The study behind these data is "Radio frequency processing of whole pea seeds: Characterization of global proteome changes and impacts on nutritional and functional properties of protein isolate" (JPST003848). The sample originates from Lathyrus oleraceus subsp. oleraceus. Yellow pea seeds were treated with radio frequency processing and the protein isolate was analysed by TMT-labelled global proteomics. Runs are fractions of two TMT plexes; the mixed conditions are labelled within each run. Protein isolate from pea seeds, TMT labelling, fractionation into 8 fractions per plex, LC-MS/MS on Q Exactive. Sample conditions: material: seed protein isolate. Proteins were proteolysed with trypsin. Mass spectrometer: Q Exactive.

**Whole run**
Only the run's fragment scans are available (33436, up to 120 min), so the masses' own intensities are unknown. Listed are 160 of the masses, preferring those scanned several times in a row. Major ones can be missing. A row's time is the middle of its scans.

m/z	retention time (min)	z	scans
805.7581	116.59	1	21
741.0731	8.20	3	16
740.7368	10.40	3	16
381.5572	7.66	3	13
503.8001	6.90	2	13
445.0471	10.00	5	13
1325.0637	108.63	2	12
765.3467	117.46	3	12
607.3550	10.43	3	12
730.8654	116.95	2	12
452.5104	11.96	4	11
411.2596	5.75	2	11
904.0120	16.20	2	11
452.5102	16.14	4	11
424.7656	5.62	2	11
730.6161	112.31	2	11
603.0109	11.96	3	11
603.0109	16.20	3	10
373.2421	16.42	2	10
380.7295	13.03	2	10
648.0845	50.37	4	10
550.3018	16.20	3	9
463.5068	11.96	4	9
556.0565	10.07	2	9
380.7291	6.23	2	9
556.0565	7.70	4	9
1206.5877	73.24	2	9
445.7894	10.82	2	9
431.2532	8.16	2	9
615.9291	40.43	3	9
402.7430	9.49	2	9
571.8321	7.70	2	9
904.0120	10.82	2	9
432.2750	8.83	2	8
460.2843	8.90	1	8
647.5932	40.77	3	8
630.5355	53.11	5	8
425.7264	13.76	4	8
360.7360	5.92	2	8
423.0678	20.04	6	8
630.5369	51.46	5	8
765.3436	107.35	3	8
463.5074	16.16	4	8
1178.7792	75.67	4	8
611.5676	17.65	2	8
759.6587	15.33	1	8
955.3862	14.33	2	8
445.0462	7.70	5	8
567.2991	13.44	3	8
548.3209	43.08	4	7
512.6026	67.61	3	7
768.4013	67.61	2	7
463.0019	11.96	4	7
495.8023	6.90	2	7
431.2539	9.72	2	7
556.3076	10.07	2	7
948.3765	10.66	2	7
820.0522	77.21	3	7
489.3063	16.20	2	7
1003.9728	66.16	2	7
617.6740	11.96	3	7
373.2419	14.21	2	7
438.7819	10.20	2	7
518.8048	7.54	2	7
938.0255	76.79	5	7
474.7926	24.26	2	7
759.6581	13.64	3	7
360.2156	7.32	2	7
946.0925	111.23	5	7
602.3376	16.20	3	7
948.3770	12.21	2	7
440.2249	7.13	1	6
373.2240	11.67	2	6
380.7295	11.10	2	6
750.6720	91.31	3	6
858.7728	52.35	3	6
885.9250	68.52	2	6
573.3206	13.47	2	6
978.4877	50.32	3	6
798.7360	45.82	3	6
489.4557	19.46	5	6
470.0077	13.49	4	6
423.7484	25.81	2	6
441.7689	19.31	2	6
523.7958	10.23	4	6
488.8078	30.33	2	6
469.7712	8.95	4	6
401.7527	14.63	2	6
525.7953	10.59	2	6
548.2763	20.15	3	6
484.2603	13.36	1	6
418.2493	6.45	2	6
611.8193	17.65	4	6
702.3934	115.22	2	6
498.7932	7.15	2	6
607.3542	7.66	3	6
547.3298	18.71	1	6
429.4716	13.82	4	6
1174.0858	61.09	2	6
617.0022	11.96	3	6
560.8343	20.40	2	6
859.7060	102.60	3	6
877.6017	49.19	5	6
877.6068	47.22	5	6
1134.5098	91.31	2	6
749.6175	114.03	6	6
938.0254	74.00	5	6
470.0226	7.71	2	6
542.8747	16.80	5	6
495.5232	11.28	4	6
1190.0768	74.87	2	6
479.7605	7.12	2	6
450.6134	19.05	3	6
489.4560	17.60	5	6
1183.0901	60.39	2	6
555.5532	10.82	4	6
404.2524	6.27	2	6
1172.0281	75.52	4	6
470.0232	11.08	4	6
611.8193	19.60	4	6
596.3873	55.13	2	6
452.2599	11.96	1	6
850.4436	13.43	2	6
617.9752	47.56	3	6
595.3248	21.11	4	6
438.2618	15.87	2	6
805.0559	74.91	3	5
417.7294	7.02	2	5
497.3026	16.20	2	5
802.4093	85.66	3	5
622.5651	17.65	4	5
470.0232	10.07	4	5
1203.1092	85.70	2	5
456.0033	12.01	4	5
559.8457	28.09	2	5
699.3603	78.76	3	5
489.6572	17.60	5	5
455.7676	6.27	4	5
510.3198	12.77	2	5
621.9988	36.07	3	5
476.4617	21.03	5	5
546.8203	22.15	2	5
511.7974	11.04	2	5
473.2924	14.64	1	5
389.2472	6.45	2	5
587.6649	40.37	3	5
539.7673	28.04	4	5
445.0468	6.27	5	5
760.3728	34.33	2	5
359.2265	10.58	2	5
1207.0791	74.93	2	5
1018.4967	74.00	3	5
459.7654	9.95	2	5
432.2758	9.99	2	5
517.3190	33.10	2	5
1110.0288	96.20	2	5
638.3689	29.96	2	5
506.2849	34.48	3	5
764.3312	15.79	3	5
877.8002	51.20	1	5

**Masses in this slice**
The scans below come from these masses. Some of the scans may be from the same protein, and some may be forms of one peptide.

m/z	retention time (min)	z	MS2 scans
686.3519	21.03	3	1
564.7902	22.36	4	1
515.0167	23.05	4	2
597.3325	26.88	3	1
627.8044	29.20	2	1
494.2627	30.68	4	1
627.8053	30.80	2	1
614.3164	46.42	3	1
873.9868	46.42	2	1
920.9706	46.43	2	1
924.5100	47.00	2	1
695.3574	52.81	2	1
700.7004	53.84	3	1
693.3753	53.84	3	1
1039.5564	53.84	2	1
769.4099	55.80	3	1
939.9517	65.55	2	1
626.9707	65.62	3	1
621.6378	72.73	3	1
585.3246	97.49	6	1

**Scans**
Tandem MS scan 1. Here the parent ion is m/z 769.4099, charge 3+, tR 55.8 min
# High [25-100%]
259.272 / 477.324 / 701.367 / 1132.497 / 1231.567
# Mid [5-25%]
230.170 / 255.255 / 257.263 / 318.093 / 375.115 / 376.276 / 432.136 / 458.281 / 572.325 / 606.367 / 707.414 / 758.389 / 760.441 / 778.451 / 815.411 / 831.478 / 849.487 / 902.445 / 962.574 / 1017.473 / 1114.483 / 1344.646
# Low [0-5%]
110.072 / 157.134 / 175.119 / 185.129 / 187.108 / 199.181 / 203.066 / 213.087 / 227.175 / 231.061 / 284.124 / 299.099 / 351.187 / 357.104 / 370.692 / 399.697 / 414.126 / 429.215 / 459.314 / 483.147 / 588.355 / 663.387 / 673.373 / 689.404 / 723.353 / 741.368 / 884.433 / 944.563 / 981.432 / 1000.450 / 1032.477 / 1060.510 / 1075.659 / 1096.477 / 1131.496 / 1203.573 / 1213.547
Plausible peptides: {"[+229.1629]-K[+100.0160]NEGGSDDVIIAATETK[+229.1629]": "90%"}
Protein: Seed biotin-containing protein SBP65 (KIW84_057599, A0A9D4X1H4)
What each peak is: 376.276 -> y1; 477.324 -> y2; 606.367 -> y3; 707.414 -> y4; 778.451 -> y5; 849.487 -> y6; 962.574 -> y7; 1075.659 -> y8; 458.281 -> b1; 572.325 -> b2; 701.367 -> b3; 351.187 -> b3^2+; 758.389 -> b4; 815.411 -> b5; 902.445 -> b6; 1017.473 -> b7; 1132.497 -> b8; 1231.567 -> b9; 1344.646 -> b10; 459.314 -> y2-H2O; 588.355 -> y3-H2O; 689.404 -> y4-H2O; 760.441 -> y5-H2O; 831.478 -> y6-H2O; 944.563 -> y7-H2O; 741.368 -> b4-NH3; 370.692 -> b4-H2O^2+; 399.697 -> b5-NH3^2+; 884.433 -> b6-H2O; 1000.450 -> b7-NH3; 1114.483 -> b8-H2O; 1213.547 -> b9-H2O; 673.373 -> a3; 1203.573 -> a9; 157.134 -> int IA-CO; 185.129 -> int IA; 199.181 -> int II-CO; 203.066 -> int SD; 227.175 -> int II; 231.061 -> int DD; 318.093 -> int SDD; 375.115 -> int GSDD; 230.170 -> whole tag

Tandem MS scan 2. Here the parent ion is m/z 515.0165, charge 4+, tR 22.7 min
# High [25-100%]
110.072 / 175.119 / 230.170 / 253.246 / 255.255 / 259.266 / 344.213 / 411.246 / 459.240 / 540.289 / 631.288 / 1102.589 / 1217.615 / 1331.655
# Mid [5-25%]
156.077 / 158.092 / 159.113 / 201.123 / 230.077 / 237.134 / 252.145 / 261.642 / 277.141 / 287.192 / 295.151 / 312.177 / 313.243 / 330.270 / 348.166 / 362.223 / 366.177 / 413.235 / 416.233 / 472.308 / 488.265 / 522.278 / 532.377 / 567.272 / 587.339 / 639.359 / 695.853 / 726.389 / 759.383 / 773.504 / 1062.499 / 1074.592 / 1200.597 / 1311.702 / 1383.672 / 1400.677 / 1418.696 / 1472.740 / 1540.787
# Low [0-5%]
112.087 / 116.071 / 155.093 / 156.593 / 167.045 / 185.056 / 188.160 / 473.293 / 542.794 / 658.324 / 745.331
Plausible peptides: {"[+229.1629]-GGDGDNK[+229.1629]DNSVEVHR": "99%"}
Protein: Small heat shock protein, chloroplastic (HSP21, P09886)
What each peak is: 175.119 -> y1; 312.177 -> y2; 156.593 -> y2^2+; 411.246 -> y3; 540.289 -> y4; 639.359 -> y5; 726.389 -> y6; 287.192 -> b1; 344.213 -> b2; 459.240 -> b3; 631.288 -> b5; 745.331 -> b6; 1102.589 -> b7; 1217.615 -> b8; 1331.655 -> b9; 1418.696 -> b10; 759.383 -> b11^2+; 158.092 -> y1-NH3; 295.151 -> y2-NH3; 522.278 -> y4-H2O; 261.642 -> y4-H2O^2+; 542.794 -> b7-H2O^2+; 1200.597 -> b8-NH3; 1400.677 -> b10-H2O; 1074.592 -> a7; 230.077 -> int DN; 237.134 -> int VH; 348.166 -> int EVH-H2O; 366.177 -> int EVH; 472.308 -> int NK[+229.1629]; 473.293 -> int K[+229.1629]D; 587.339 -> int DNK[+229.1629]; 110.072 -> Imm-H; 112.087 -> Imm-R-NH3; 230.170 -> whole tag

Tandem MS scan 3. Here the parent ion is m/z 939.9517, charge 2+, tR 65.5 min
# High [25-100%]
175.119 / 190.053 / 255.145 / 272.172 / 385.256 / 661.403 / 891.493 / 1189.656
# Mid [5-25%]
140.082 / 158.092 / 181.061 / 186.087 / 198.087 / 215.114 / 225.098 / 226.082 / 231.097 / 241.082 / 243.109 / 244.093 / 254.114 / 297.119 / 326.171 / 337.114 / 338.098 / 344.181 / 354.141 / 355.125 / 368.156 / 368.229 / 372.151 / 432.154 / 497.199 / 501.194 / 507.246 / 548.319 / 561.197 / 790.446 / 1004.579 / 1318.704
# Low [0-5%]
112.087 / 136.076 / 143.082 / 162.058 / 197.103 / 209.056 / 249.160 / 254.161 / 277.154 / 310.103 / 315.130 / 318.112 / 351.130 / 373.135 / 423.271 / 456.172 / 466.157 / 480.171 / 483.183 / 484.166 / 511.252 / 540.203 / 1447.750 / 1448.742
Plausible peptides: {"[+42.0106]-M[+15.9949]QNEEGQITELYIPR": "99%"}
Protein: 40S ribosomal protein S21-2 (KIW84_014273, A0A9D5BMP1)
What each peak is: 175.119 -> y1; 272.172 -> y2; 385.256 -> y3; 548.319 -> y4; 661.403 -> y5; 790.446 -> y6; 891.493 -> y7; 1004.579 -> y8; 1189.656 -> y10; 1318.704 -> y11; 1447.750 -> y12; 190.053 -> b1; 318.112 -> b2; 432.154 -> b3; 561.197 -> b4; 158.092 -> y1-NH3; 254.161 -> y2-H2O; 255.145 -> y2-NH3; 368.229 -> y3-NH3; 254.114 -> b2-CH4SO; 368.156 -> b3-CH4SO; 497.199 -> b4-CH4SO; 162.058 -> a1; 186.087 -> int GQ; 215.114 -> int QN-CO; 226.082 -> int NE-H2O; 231.097 -> int TE; 243.109 -> int QN; 244.093 -> int NE; 249.160 -> int LY-CO; 277.154 -> int LY; 297.119 -> int EGQ-H2O; 315.130 -> int EGQ; 326.171 -> int ITE-H2O; 344.181 -> int ITE; 354.141 -> int QNE-H2O; 355.125 -> int NEE-H2O; 372.151 -> int QNE; 373.135 -> int NEE; 501.194 -> int QNEE; 507.246 -> int TELY; 112.087 -> Imm-R-NH3; 136.076 -> Imm-Y; 1448.742 -> y12 M+1

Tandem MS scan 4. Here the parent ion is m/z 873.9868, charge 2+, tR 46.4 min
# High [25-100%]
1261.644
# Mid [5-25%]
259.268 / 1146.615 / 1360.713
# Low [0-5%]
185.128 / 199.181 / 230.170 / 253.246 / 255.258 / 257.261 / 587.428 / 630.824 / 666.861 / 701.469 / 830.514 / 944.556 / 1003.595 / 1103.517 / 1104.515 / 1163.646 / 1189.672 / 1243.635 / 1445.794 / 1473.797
Plausible peptides: {"[+229.1629]-K[+229.1629]NEGGSDDVIIAA": "99%"}
Protein: Seed biotin-containing protein SBP65 (KIW84_057599, A0A9D4X1H4)
What each peak is: 587.428 -> b1; 701.469 -> b2; 830.514 -> b3; 944.556 -> b5; 1146.615 -> b7; 1261.644 -> b8; 1360.713 -> b9; 1473.797 -> b10; 1243.635 -> b8-H2O; 1445.794 -> a10; 185.128 -> int IA; 230.170 -> whole tag

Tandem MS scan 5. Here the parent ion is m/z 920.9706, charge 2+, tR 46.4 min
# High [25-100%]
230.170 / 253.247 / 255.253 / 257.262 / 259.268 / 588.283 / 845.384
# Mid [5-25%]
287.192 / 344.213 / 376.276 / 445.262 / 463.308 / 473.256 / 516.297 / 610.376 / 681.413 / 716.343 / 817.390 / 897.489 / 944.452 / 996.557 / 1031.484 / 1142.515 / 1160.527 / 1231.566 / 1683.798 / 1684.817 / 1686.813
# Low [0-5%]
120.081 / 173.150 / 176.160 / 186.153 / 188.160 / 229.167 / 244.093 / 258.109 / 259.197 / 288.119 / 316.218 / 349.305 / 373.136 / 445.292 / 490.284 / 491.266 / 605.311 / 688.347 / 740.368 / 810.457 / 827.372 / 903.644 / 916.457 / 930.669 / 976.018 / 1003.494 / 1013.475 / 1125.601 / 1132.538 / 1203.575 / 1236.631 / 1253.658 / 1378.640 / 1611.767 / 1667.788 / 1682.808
Plausible peptides: {"[+229.1629]-GGEDQEVSEAFSK[+229.1629]": "99%"}
Protein: Transmembrane protein (KIW84_076844, A0A9D5A412)
What each peak is: 376.276 -> y1; 463.308 -> y2; 610.376 -> y3; 681.413 -> y4; 810.457 -> y5; 897.489 -> y6; 996.557 -> y7; 1125.601 -> y8; 1253.658 -> y9; 287.192 -> b1; 344.213 -> b2; 473.256 -> b3; 588.283 -> b4; 716.343 -> b5; 845.384 -> b6; 944.452 -> b7; 1031.484 -> b8; 1160.527 -> b9; 1231.566 -> b10; 1378.640 -> b11; 1236.631 -> y9-NH3; 740.368 -> y11-H2O^2+; 827.372 -> b6-H2O; 1013.475 -> b8-H2O; 1142.515 -> b9-H2O; 259.197 -> a1; 316.218 -> a2; 445.262 -> a3; 688.347 -> a5; 817.390 -> a6; 916.457 -> a7; 1003.494 -> a8; 1132.538 -> a9; 1203.575 -> a10; 288.119 -> int SEA; 373.136 -> int EDQ; 120.081 -> Imm-F; 230.170 -> whole tag

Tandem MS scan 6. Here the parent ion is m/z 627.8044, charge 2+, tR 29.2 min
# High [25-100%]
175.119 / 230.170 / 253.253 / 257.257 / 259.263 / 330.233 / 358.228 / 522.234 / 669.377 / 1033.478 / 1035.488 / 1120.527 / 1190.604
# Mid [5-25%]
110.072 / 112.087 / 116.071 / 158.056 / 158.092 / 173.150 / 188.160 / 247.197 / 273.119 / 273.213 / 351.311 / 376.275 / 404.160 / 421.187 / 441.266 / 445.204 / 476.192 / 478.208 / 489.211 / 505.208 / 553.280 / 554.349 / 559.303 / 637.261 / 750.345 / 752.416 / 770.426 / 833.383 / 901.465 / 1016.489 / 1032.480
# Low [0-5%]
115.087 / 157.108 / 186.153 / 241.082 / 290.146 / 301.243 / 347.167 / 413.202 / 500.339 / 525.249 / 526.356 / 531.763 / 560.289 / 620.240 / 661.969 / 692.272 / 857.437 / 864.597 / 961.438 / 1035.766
Plausible peptides: {"[+229.1629]-QM[+15.9949]LDTMDR": "99%"}
Protein: Small heat shock protein, chloroplastic (HSP21, P09886)
What each peak is: 175.119 -> y1; 290.146 -> y2; 421.187 -> y3; 522.234 -> y4; 637.261 -> y5; 750.345 -> y6; 358.228 -> b1; 157.108 -> y1-H2O; 158.092 -> y1-NH3; 273.119 -> y2-NH3; 404.160 -> y3-NH3; 505.208 -> y4-NH3; 620.240 -> y5-NH3; 833.383 -> y7-CH4SO; 441.266 -> b2-CH4SO; 554.349 -> b3-CH4SO; 669.377 -> b4-CH4SO; 770.426 -> b5-CH4SO; 901.465 -> b6-CH4SO; 1016.489 -> b7-CH4SO; 330.233 -> a1; 112.087 -> Imm-R-NH3; 230.170 -> whole tag

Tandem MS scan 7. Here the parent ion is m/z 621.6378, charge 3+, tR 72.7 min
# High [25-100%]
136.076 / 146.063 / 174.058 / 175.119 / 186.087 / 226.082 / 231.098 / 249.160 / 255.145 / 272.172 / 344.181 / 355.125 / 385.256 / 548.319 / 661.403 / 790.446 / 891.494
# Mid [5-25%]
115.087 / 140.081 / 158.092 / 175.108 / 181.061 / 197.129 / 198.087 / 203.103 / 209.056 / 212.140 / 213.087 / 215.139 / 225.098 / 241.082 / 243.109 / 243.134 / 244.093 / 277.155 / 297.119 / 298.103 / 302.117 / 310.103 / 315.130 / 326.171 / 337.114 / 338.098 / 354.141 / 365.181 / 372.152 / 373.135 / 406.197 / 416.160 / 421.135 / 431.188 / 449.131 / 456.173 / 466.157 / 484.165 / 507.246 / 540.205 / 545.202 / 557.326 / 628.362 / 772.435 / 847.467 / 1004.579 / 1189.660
Against scan 3, the neutral mass is about 16.00 Da lighter. Recurring here: scan 3's y2, y3, y4, y5, y6, y7, y8 and y10. Moved by the same mass: scan 3's b1 to 174.058, b2 to 302.117, b3 to 416.160, b4 to 545.202.
Plausible peptides: {"[+42.0106]-MQNEEGQITELYIPR": "99%"}
Protein: 40S ribosomal protein S21-2 (KIW84_014273, A0A9D5BMP1)
What each peak is: 175.119 -> y1; 272.172 -> y2; 385.256 -> y3; 548.319 -> y4; 661.403 -> y5; 790.446 -> y6; 891.494 -> y7; 1004.579 -> y8; 1189.660 -> y10; 174.058 -> b1; 302.117 -> b2; 416.160 -> b3; 545.202 -> b4; 158.092 -> y1-NH3; 255.145 -> y2-NH3; 772.435 -> y6-H2O; 146.063 -> a1; 186.087 -> int GQ; 197.129 -> int IT-H2O; 203.103 -> int TE-CO; 213.087 -> int TE-H2O; 215.139 -> int IT; 226.082 -> int NE-H2O; 231.098 -> int TE; 243.109 -> int QN; 243.134 -> int EL; 244.093 -> int NE; 249.160 -> int LY-CO; 277.155 -> int LY; 297.119 -> int EGQ-H2O; 315.130 -> int EGQ; 326.171 -> int ITE-H2O; 344.181 -> int ITE; 354.141 -> int QNE-H2O; 355.125 -> int NEE-H2O; 372.152 -> int QNE; 373.135 -> int NEE; 406.197 -> int ELY; 507.246 -> int TELY; 136.076 -> Imm-Y

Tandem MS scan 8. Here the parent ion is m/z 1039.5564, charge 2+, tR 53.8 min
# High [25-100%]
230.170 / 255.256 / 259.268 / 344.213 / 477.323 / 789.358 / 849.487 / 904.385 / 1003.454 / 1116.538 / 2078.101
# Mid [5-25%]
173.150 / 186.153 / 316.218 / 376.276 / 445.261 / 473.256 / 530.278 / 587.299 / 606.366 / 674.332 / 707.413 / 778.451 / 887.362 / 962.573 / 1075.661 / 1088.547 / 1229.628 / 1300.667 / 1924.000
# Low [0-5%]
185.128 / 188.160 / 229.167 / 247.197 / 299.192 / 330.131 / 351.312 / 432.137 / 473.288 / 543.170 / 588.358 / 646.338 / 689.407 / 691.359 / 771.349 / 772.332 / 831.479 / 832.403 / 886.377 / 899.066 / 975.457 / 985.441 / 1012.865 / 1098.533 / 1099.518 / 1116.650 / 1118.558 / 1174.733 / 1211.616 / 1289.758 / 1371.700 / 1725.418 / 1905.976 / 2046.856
Against scan 1, the neutral mass is about 228.11 Da lighter. The peaks in common include scan 1's y1, y2, y3, y4, y5, y6, y7 and y8. Shifted by that mass: scan 1's b2 to 344.213 (b1 here), b3 to 473.256 (b2 here), b4 to 530.278 (b3 here), b5 to 587.299 (b4 here), b6 to 674.332 (b5 here).
Plausible peptides: {"[+229.1629]-NEGGSDDVIIAATETK[+229.1629]": "99%"}
Protein: Seed biotin-containing protein SBP65 (KIW84_057599, A0A9D4X1H4)
What each peak is: 376.276 -> y1; 477.323 -> y2; 606.366 -> y3; 707.413 -> y4; 778.451 -> y5; 849.487 -> y6; 962.573 -> y7; 1075.661 -> y8; 1174.733 -> y9; 1289.758 -> y10; 344.213 -> b1; 473.256 -> b2; 530.278 -> b3; 587.299 -> b4; 674.332 -> b5; 789.358 -> b6; 904.385 -> b7; 1003.454 -> b8; 1116.538 -> b9; 1229.628 -> b10; 1300.667 -> b11; 1371.700 -> b12; 588.358 -> y3-H2O; 689.407 -> y4-H2O; 831.479 -> y6-H2O; 771.349 -> b6-H2O; 772.332 -> b6-NH3; 886.377 -> b7-H2O; 887.362 -> b7-NH3; 985.441 -> b8-H2O; 1098.533 -> b9-H2O; 1099.518 -> b9-NH3; 1211.616 -> b10-H2O; 316.218 -> a1; 445.261 -> a2; 646.338 -> a5; 975.457 -> a8; 1088.547 -> a9; 2078.101 -> prec; 185.128 -> int IA; 330.131 -> int DDV; 230.170 -> whole tag

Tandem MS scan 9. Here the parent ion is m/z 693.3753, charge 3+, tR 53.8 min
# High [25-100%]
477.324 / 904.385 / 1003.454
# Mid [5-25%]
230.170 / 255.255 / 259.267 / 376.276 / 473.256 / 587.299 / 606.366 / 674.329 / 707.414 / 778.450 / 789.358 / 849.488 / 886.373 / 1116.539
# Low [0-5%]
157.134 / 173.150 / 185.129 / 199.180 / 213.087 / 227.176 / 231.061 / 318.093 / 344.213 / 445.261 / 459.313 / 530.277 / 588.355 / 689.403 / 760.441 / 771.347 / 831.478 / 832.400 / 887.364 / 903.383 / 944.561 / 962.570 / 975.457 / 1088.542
The same neutral mass as scan 8, at another charge and at about the same time. The peaks in common include that scan's b9, y1, y2, y3, y4, y5, y6 and y7.
Plausible peptides: {"[+229.1629]-NEGGSDDVIIAATETK[+229.1629]": "99%"}
Protein: Seed biotin-containing protein SBP65 (KIW84_057599, A0A9D4X1H4)
What each peak is: 376.276 -> y1; 477.324 -> y2; 606.366 -> y3; 707.414 -> y4; 778.450 -> y5; 849.488 -> y6; 962.570 -> y7; 344.213 -> b1; 473.256 -> b2; 530.277 -> b3; 587.299 -> b4; 674.329 -> b5; 789.358 -> b6; 904.385 -> b7; 1003.454 -> b8; 1116.539 -> b9; 459.313 -> y2-H2O; 588.355 -> y3-H2O; 689.403 -> y4-H2O; 760.441 -> y5-H2O; 831.478 -> y6-H2O; 944.561 -> y7-H2O; 771.347 -> b6-H2O; 886.373 -> b7-H2O; 887.364 -> b7-NH3; 445.261 -> a2; 975.457 -> a8; 1088.542 -> a9; 157.134 -> int IA-CO; 185.129 -> int IA; 199.180 -> int II-CO; 227.176 -> int II; 231.061 -> int DD; 318.093 -> int SDD; 230.170 -> whole tag

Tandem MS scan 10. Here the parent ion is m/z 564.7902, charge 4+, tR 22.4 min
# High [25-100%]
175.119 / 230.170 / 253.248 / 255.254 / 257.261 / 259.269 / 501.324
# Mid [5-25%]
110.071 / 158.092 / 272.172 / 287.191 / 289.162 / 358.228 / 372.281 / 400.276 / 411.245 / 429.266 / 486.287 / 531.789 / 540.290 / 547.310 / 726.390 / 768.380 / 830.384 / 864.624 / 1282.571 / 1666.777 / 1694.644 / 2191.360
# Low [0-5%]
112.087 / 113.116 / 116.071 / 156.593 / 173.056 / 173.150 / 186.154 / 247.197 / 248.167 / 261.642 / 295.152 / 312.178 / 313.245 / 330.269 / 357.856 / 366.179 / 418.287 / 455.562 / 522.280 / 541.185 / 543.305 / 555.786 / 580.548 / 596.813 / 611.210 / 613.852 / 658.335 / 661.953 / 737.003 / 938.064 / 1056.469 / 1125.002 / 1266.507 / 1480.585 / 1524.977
Compared with scan 2, this peptide measures about 199.09 Da heavier. Recurring here: scan 2's y1, y2, y2^2+, y3, y4 and y6. Shifted by that mass: scan 2's b1 to 486.287 (b3 here), b2 to 543.305 (b4 here), b3 to 658.335 (b5 here), b5 to 830.384 (b7 here).
Plausible peptides: {"[+229.1629]-QAGGDGDNK[+229.1629]DNSVEVHR": "99%"}
Protein: Small heat shock protein, chloroplastic (HSP21, P09886)
What each peak is: 175.119 -> y1; 312.178 -> y2; 156.593 -> y2^2+; 411.245 -> y3; 540.290 -> y4; 726.390 -> y6; 358.228 -> b1; 429.266 -> b2; 486.287 -> b3; 543.305 -> b4; 658.335 -> b5; 830.384 -> b7; 158.092 -> y1-NH3; 295.152 -> y2-NH3; 522.280 -> y4-H2O; 261.642 -> y4-H2O^2+; 366.179 -> int EVH; 110.071 -> Imm-H; 112.087 -> Imm-R-NH3; 230.170 -> whole tag

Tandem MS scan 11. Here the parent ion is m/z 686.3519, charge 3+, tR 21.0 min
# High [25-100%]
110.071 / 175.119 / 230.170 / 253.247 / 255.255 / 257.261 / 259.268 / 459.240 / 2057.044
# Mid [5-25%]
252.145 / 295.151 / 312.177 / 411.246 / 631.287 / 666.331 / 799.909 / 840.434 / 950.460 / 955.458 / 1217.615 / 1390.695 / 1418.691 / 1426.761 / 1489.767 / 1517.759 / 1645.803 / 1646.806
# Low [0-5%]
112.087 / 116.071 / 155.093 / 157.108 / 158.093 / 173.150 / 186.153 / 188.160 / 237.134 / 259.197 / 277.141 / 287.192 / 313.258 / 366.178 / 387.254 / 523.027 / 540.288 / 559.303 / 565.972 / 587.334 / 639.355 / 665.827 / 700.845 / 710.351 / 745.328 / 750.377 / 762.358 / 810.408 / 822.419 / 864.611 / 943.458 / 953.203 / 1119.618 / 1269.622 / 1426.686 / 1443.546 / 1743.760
The same neutral mass as scan 2, in a different charge state, but 2 min earlier. Recurring here: that scan's b6, b8, b10, y1, y2, y3, y4 and y5.
Plausible peptides: {"[+229.1629]-GGDGDNK[+229.1629]DNSVEVHR": "99%"}
Protein: Small heat shock protein, chloroplastic (HSP21, P09886)
What each peak is: 175.119 -> y1; 312.177 -> y2; 411.246 -> y3; 540.288 -> y4; 639.355 -> y5; 840.434 -> y7; 955.458 -> y8; 1426.761 -> y10; 799.909 -> y12^2+; 287.192 -> b1; 459.240 -> b3; 631.287 -> b5; 745.328 -> b6; 1217.615 -> b8; 666.331 -> b9^2+; 1418.691 -> b10; 1517.759 -> b11; 1646.806 -> b12; 157.108 -> y1-H2O; 158.093 -> y1-NH3; 295.151 -> y2-NH3; 822.419 -> y7-H2O; 700.845 -> b10-H2O^2+; 750.377 -> b11-H2O^2+; 259.197 -> a1; 1390.695 -> a10; 1489.767 -> a11; 2057.044 -> prec; 366.178 -> int EVH; 587.334 -> int DNK[+229.1629]; 110.071 -> Imm-H; 112.087 -> Imm-R-NH3; 230.170 -> whole tag

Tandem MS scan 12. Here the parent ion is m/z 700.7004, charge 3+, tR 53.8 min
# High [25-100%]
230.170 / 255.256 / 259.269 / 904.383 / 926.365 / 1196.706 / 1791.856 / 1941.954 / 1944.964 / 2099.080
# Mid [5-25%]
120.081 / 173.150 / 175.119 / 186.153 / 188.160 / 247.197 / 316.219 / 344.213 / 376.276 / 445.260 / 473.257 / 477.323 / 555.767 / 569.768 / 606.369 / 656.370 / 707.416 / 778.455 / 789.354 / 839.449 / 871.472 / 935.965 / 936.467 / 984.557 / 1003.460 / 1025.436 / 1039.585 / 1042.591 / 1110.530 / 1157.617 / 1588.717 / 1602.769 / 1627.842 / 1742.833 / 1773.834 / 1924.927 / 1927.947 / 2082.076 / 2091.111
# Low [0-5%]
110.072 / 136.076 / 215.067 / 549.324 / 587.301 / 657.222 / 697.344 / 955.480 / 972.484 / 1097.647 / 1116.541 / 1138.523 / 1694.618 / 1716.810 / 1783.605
Plausible peptides: none found

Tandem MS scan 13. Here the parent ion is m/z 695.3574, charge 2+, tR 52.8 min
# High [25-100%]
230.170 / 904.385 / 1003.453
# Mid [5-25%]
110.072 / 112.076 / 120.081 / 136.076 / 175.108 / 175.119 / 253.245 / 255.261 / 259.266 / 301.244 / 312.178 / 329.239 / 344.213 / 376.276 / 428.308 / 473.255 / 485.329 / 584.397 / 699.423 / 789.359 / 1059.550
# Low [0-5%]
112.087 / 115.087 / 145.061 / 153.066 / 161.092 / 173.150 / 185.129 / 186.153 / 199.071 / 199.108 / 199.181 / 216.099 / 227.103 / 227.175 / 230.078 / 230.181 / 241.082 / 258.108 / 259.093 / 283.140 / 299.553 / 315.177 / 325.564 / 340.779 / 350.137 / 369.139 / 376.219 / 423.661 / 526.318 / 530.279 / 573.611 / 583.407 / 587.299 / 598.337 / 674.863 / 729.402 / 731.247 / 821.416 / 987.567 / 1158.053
Compared with scan 4, the neutral mass is about 357.26 Da lighter. Shifted by that mass: scan 4's b2 to 344.213 (b1 here), b3 to 473.255 (b2 here), b5 to 587.299 (b4 here), b7 to 789.359 (b6 here), b8 to 904.385 (b7 here).
Plausible peptides: {"[+229.1629]-NEGGSDDVIIAA": "99%"}
Protein: Seed biotin-containing protein SBP65 (KIW84_057599, A0A9D4X1H4)
What each peak is: 161.092 -> y2; 344.213 -> b1; 473.255 -> b2; 530.279 -> b3; 587.299 -> b4; 789.359 -> b6; 904.385 -> b7; 1003.453 -> b8; 230.170 -> whole tag

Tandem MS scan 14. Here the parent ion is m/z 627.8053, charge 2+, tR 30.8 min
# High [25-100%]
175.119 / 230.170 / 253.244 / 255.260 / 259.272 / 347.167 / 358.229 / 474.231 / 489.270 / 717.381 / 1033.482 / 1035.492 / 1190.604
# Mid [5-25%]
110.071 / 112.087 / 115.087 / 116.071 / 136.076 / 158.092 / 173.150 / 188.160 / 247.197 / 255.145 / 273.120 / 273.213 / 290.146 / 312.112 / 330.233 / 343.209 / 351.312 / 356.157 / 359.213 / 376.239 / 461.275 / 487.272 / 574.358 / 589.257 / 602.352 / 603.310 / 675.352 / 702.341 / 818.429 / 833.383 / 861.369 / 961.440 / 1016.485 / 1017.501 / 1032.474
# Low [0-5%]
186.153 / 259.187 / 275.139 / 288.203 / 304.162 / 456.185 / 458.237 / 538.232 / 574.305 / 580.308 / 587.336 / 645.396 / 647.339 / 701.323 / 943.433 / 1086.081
The same precursor as scan 6, but 2 min later. A modification may sit on another residue here, which would move the fragments between the two sites. The peaks in common include that scan's b1, y1 and y2.
Plausible peptides: {"[+229.1629]-QMLDTM[+15.9949]DR": "99%"}
Protein: Small heat shock protein, chloroplastic (HSP21, P09886)
What each peak is: 175.119 -> y1; 290.146 -> y2; 538.232 -> y4; 358.229 -> b1; 489.270 -> b2; 602.352 -> b3; 717.381 -> b4; 818.429 -> b5; 158.092 -> y1-NH3; 273.120 -> y2-NH3; 474.231 -> y4-CH4SO; 589.257 -> y5-CH4SO; 702.341 -> y6-CH4SO; 833.383 -> y7-CH4SO; 330.233 -> a1; 461.275 -> a2; 574.358 -> a3; 112.087 -> Imm-R-NH3; 230.170 -> whole tag

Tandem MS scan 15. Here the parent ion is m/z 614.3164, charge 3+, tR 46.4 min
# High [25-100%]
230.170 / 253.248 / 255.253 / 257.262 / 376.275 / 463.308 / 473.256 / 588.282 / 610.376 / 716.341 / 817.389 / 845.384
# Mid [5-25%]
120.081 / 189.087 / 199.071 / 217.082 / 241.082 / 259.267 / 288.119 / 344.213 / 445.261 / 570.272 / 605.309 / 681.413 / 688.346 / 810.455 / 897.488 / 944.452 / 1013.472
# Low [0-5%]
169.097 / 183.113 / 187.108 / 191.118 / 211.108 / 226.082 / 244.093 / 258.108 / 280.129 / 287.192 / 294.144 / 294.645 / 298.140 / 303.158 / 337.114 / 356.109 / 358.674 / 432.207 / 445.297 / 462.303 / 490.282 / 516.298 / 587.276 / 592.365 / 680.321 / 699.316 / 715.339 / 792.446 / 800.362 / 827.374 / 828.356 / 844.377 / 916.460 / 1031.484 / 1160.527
The same neutral mass as scan 5, at another charge and at about the same time. The peaks in common include that scan's b8, b9, y1, y2, y3, y4, y5 and y6.
Plausible peptides: {"[+229.1629]-GGEDQEVSEAFSK[+229.1629]": "99%"}
Protein: Transmembrane protein (KIW84_076844, A0A9D5A412)
What each peak is: 376.275 -> y1; 463.308 -> y2; 610.376 -> y3; 681.413 -> y4; 810.455 -> y5; 897.488 -> y6; 287.192 -> b1; 344.213 -> b2; 473.256 -> b3; 588.282 -> b4; 716.341 -> b5; 845.384 -> b6; 944.452 -> b7; 1031.484 -> b8; 1160.527 -> b9; 445.297 -> y2-H2O; 592.365 -> y3-H2O; 792.446 -> y5-H2O; 570.272 -> b4-H2O; 699.316 -> b5-NH3; 827.374 -> b6-H2O; 828.356 -> b6-NH3; 1013.472 -> b8-H2O; 445.261 -> a3; 688.346 -> a5; 817.389 -> a6; 916.460 -> a7; 169.097 -> int VS-H2O; 187.108 -> int VS; 189.087 -> int SE-CO; 199.071 -> int SE-H2O; 217.082 -> int SE; 244.093 -> int DQ; 258.108 -> int QE; 288.119 -> int SEA; 120.081 -> Imm-F; 230.170 -> whole tag

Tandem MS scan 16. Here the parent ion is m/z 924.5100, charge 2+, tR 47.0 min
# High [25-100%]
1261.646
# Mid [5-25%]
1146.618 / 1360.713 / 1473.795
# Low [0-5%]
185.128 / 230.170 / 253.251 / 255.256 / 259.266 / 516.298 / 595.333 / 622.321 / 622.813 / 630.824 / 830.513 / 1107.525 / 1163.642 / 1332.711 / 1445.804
Relative to scan 4, the neutral mass is about 101.05 Da heavier. The peaks in common include that scan's b3, b7, b8, b9 and b10.
Plausible peptides: {"[+229.1629]-K[+229.1629]NEGGSDDVIIAAT": "90%"}
Protein: Seed biotin-containing protein SBP65 (KIW84_057599, A0A9D4X1H4)
What each peak is: 830.513 -> b3; 1146.618 -> b7; 1261.646 -> b8; 1360.713 -> b9; 1473.795 -> b10; 622.321 -> b8-H2O^2+; 622.813 -> b8-NH3^2+; 1332.711 -> a9; 1445.804 -> a10; 185.128 -> int IA; 230.170 -> whole tag

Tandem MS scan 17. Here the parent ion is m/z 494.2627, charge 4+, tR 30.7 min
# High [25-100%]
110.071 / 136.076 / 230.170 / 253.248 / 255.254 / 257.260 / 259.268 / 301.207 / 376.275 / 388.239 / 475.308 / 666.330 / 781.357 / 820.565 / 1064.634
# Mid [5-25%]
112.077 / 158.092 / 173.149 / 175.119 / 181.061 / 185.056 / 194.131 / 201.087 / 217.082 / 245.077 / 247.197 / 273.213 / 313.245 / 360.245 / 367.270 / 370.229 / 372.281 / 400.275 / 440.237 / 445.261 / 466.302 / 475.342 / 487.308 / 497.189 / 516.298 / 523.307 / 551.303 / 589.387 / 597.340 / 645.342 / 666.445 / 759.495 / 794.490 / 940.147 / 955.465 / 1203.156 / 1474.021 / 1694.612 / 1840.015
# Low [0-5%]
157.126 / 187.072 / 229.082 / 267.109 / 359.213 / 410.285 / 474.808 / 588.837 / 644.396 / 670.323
Plausible peptides: {"[+229.1629]-ASYDDEDESK[+229.1629]K[+229.1629]": "99%"}
Protein: Transmembrane protein (KIW84_076844, A0A9D5A412)
What each peak is: 376.275 -> y1; 367.270 -> y2^2+; 820.565 -> y3; 475.308 -> y4^2+; 1064.634 -> y5; 597.340 -> y6^2+; 301.207 -> b1; 388.239 -> b2; 551.303 -> b3; 666.330 -> b4; 781.357 -> b5; 466.302 -> y4-H2O^2+; 370.229 -> b2-H2O; 273.213 -> a1; 360.245 -> a2; 523.307 -> a3; 136.076 -> Imm-Y; 230.170 -> whole tag

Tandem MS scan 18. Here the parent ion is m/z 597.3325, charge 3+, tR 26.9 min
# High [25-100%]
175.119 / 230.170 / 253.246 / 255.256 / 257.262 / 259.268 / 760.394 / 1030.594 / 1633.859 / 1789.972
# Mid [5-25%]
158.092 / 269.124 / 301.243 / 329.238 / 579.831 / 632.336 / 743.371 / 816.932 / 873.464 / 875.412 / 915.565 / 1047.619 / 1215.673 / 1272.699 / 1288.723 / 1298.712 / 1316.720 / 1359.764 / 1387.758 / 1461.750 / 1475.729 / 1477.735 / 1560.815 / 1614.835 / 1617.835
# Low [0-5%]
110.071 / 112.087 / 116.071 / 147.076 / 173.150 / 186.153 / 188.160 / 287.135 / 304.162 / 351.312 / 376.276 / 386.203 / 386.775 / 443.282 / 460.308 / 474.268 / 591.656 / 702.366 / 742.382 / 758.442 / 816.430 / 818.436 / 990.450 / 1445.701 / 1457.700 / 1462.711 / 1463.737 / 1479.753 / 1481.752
Plausible peptides: {"[+229.1629]-VNK[+229.1629]DDQGTAVER": "99%"}
Protein: Small heat shock protein, chloroplastic (HSP21, P09886)
What each peak is: 175.119 -> y1; 304.162 -> y2; 474.268 -> y4; 632.336 -> y6; 760.394 -> y7; 990.450 -> y9; 1461.750 -> y11; 329.238 -> b1; 443.282 -> b2; 915.565 -> b4; 1030.594 -> b5; 579.831 -> b6^2+; 1215.673 -> b7; 1316.720 -> b8; 1387.758 -> b9; 158.092 -> y1-NH3; 287.135 -> y2-NH3; 386.203 -> y3-NH3; 742.382 -> y7-H2O; 743.371 -> y7-NH3; 1298.712 -> b8-H2O; 301.243 -> a1; 1288.723 -> a8; 1359.764 -> a9; 591.656 -> prec-NH3^3+; 1789.972 -> prec; 702.366 -> int NK[+229.1629]DD; 112.087 -> Imm-R-NH3; 230.170 -> whole tag

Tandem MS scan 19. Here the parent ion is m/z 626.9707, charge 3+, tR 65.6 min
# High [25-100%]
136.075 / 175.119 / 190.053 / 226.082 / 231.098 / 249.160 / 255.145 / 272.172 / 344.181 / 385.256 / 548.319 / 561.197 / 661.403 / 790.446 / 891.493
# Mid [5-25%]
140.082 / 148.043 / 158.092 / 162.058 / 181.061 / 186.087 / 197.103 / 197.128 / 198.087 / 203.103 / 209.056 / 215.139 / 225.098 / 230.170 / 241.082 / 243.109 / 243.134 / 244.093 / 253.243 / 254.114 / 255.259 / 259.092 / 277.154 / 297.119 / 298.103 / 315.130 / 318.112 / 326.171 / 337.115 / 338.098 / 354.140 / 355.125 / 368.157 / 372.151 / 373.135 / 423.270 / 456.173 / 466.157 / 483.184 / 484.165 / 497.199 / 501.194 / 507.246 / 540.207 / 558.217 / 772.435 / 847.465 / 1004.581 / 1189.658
Same neutral mass as scan 3, in a different charge state and at about the same time. Recurring here: scan 3's y2, y3, y4, y5, y6, y7, y8 and y10.
Plausible peptides: {"[+42.0106]-M[+15.9949]QNEEGQITELYIPR": "99%"}
Protein: 40S ribosomal protein S21-2 (KIW84_014273, A0A9D5BMP1)
What each peak is: 175.119 -> y1; 272.172 -> y2; 385.256 -> y3; 548.319 -> y4; 661.403 -> y5; 790.446 -> y6; 891.493 -> y7; 1004.581 -> y8; 1189.658 -> y10; 190.053 -> b1; 318.112 -> b2; 561.197 -> b4; 158.092 -> y1-NH3; 255.145 -> y2-NH3; 772.435 -> y6-H2O; 254.114 -> b2-CH4SO; 368.157 -> b3-CH4SO; 497.199 -> b4-CH4SO; 162.058 -> a1; 186.087 -> int GQ; 197.128 -> int IT-H2O; 203.103 -> int TE-CO; 215.139 -> int IT; 226.082 -> int NE-H2O; 231.098 -> int TE; 241.082 -> int EE-H2O; 243.109 -> int QN; 243.134 -> int EL; 244.093 -> int NE; 249.160 -> int LY-CO; 259.092 -> int EE; 277.154 -> int LY; 297.119 -> int EGQ-H2O; 315.130 -> int EGQ; 326.171 -> int ITE-H2O; 344.181 -> int ITE; 354.140 -> int QNE-H2O; 355.125 -> int NEE-H2O; 372.151 -> int QNE; 373.135 -> int NEE; 501.194 -> int QNEE; 507.246 -> int TELY; 136.075 -> Imm-Y

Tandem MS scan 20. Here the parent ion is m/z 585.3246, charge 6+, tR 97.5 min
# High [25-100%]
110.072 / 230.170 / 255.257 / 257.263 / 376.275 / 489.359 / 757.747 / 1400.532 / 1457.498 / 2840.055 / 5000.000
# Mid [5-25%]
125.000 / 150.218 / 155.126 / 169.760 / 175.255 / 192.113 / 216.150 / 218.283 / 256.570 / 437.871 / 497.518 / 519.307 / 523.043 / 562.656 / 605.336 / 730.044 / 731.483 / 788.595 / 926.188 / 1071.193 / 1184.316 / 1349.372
Plausible peptides: unassigned

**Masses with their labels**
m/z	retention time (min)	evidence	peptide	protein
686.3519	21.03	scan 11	[+229.1629]-GGDGDNK[+229.1629]DNSVEVHR	HSP21
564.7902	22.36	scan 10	[+229.1629]-QAGGDGDNK[+229.1629]DNSVEVHR	HSP21
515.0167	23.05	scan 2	[+229.1629]-GGDGDNK[+229.1629]DNSVEVHR	HSP21
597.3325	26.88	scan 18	[+229.1629]-VNK[+229.1629]DDQGTAVER	HSP21
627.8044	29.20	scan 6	[+229.1629]-QM[+15.9949]LDTMDR	HSP21
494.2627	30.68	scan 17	[+229.1629]-ASYDDEDESK[+229.1629]K[+229.1629]	Transmembrane protein (A0A9D5A412)
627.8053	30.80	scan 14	[+229.1629]-QMLDTM[+15.9949]DR	HSP21
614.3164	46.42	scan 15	[+229.1629]-GGEDQEVSEAFSK[+229.1629]	Transmembrane protein (A0A9D5A412)
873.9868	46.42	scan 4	[+229.1629]-K[+229.1629]NEGGSDDVIIAA	Seed biotin-containing protein SBP65 (A0A9D4X1H4)
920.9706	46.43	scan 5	[+229.1629]-GGEDQEVSEAFSK[+229.1629]	Transmembrane protein (A0A9D5A412)
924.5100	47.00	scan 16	[+229.1629]-K[+229.1629]NEGGSDDVIIAAT	Seed biotin-containing protein SBP65 (A0A9D4X1H4)
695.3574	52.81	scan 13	[+229.1629]-NEGGSDDVIIAA	Seed biotin-containing protein SBP65 (A0A9D4X1H4)
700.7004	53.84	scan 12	unknown	-
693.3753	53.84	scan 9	[+229.1629]-NEGGSDDVIIAATETK[+229.1629]	Seed biotin-containing protein SBP65 (A0A9D4X1H4)
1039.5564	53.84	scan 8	[+229.1629]-NEGGSDDVIIAATETK[+229.1629]	Seed biotin-containing protein SBP65 (A0A9D4X1H4)
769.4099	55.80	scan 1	[+229.1629]-K[+100.0160]NEGGSDDVIIAATETK[+229.1629]	Seed biotin-containing protein SBP65 (A0A9D4X1H4)
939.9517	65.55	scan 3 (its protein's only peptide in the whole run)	[+42.0106]-M[+15.9949]QNEEGQITELYIPR	40S ribosomal protein S21-2 (A0A9D5BMP1) (rests on one peptide)
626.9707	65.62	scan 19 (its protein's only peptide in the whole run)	[+42.0106]-M[+15.9949]QNEEGQITELYIPR	40S ribosomal protein S21-2 (A0A9D5BMP1) (rests on one peptide)
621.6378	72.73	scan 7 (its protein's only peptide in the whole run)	[+42.0106]-MQNEEGQITELYIPR	40S ribosomal protein S21-2 (A0A9D5BMP1) (rests on one peptide)
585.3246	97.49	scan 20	unknown	-

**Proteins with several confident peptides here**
- Scans 1, 4, 8, 9, 13 and 16: 5 peptides of Seed biotin-containing protein SBP65 (KIW84_057599, A0A9D4X1H4). These scans cover residues 568-584 of its 584 residues.
- Scans 2, 6, 10, 11, 14 and 18: 4 peptides of Small heat shock protein, chloroplastic (HSP21, P09886). These scans cover residues 50-78 and 104-111 of its 232 residues.
- Scans 5, 15 and 17: 2 peptides of Transmembrane protein (KIW84_076844, A0A9D5A412). These scans cover residues 36-46 and 98-110 of its 144 residues.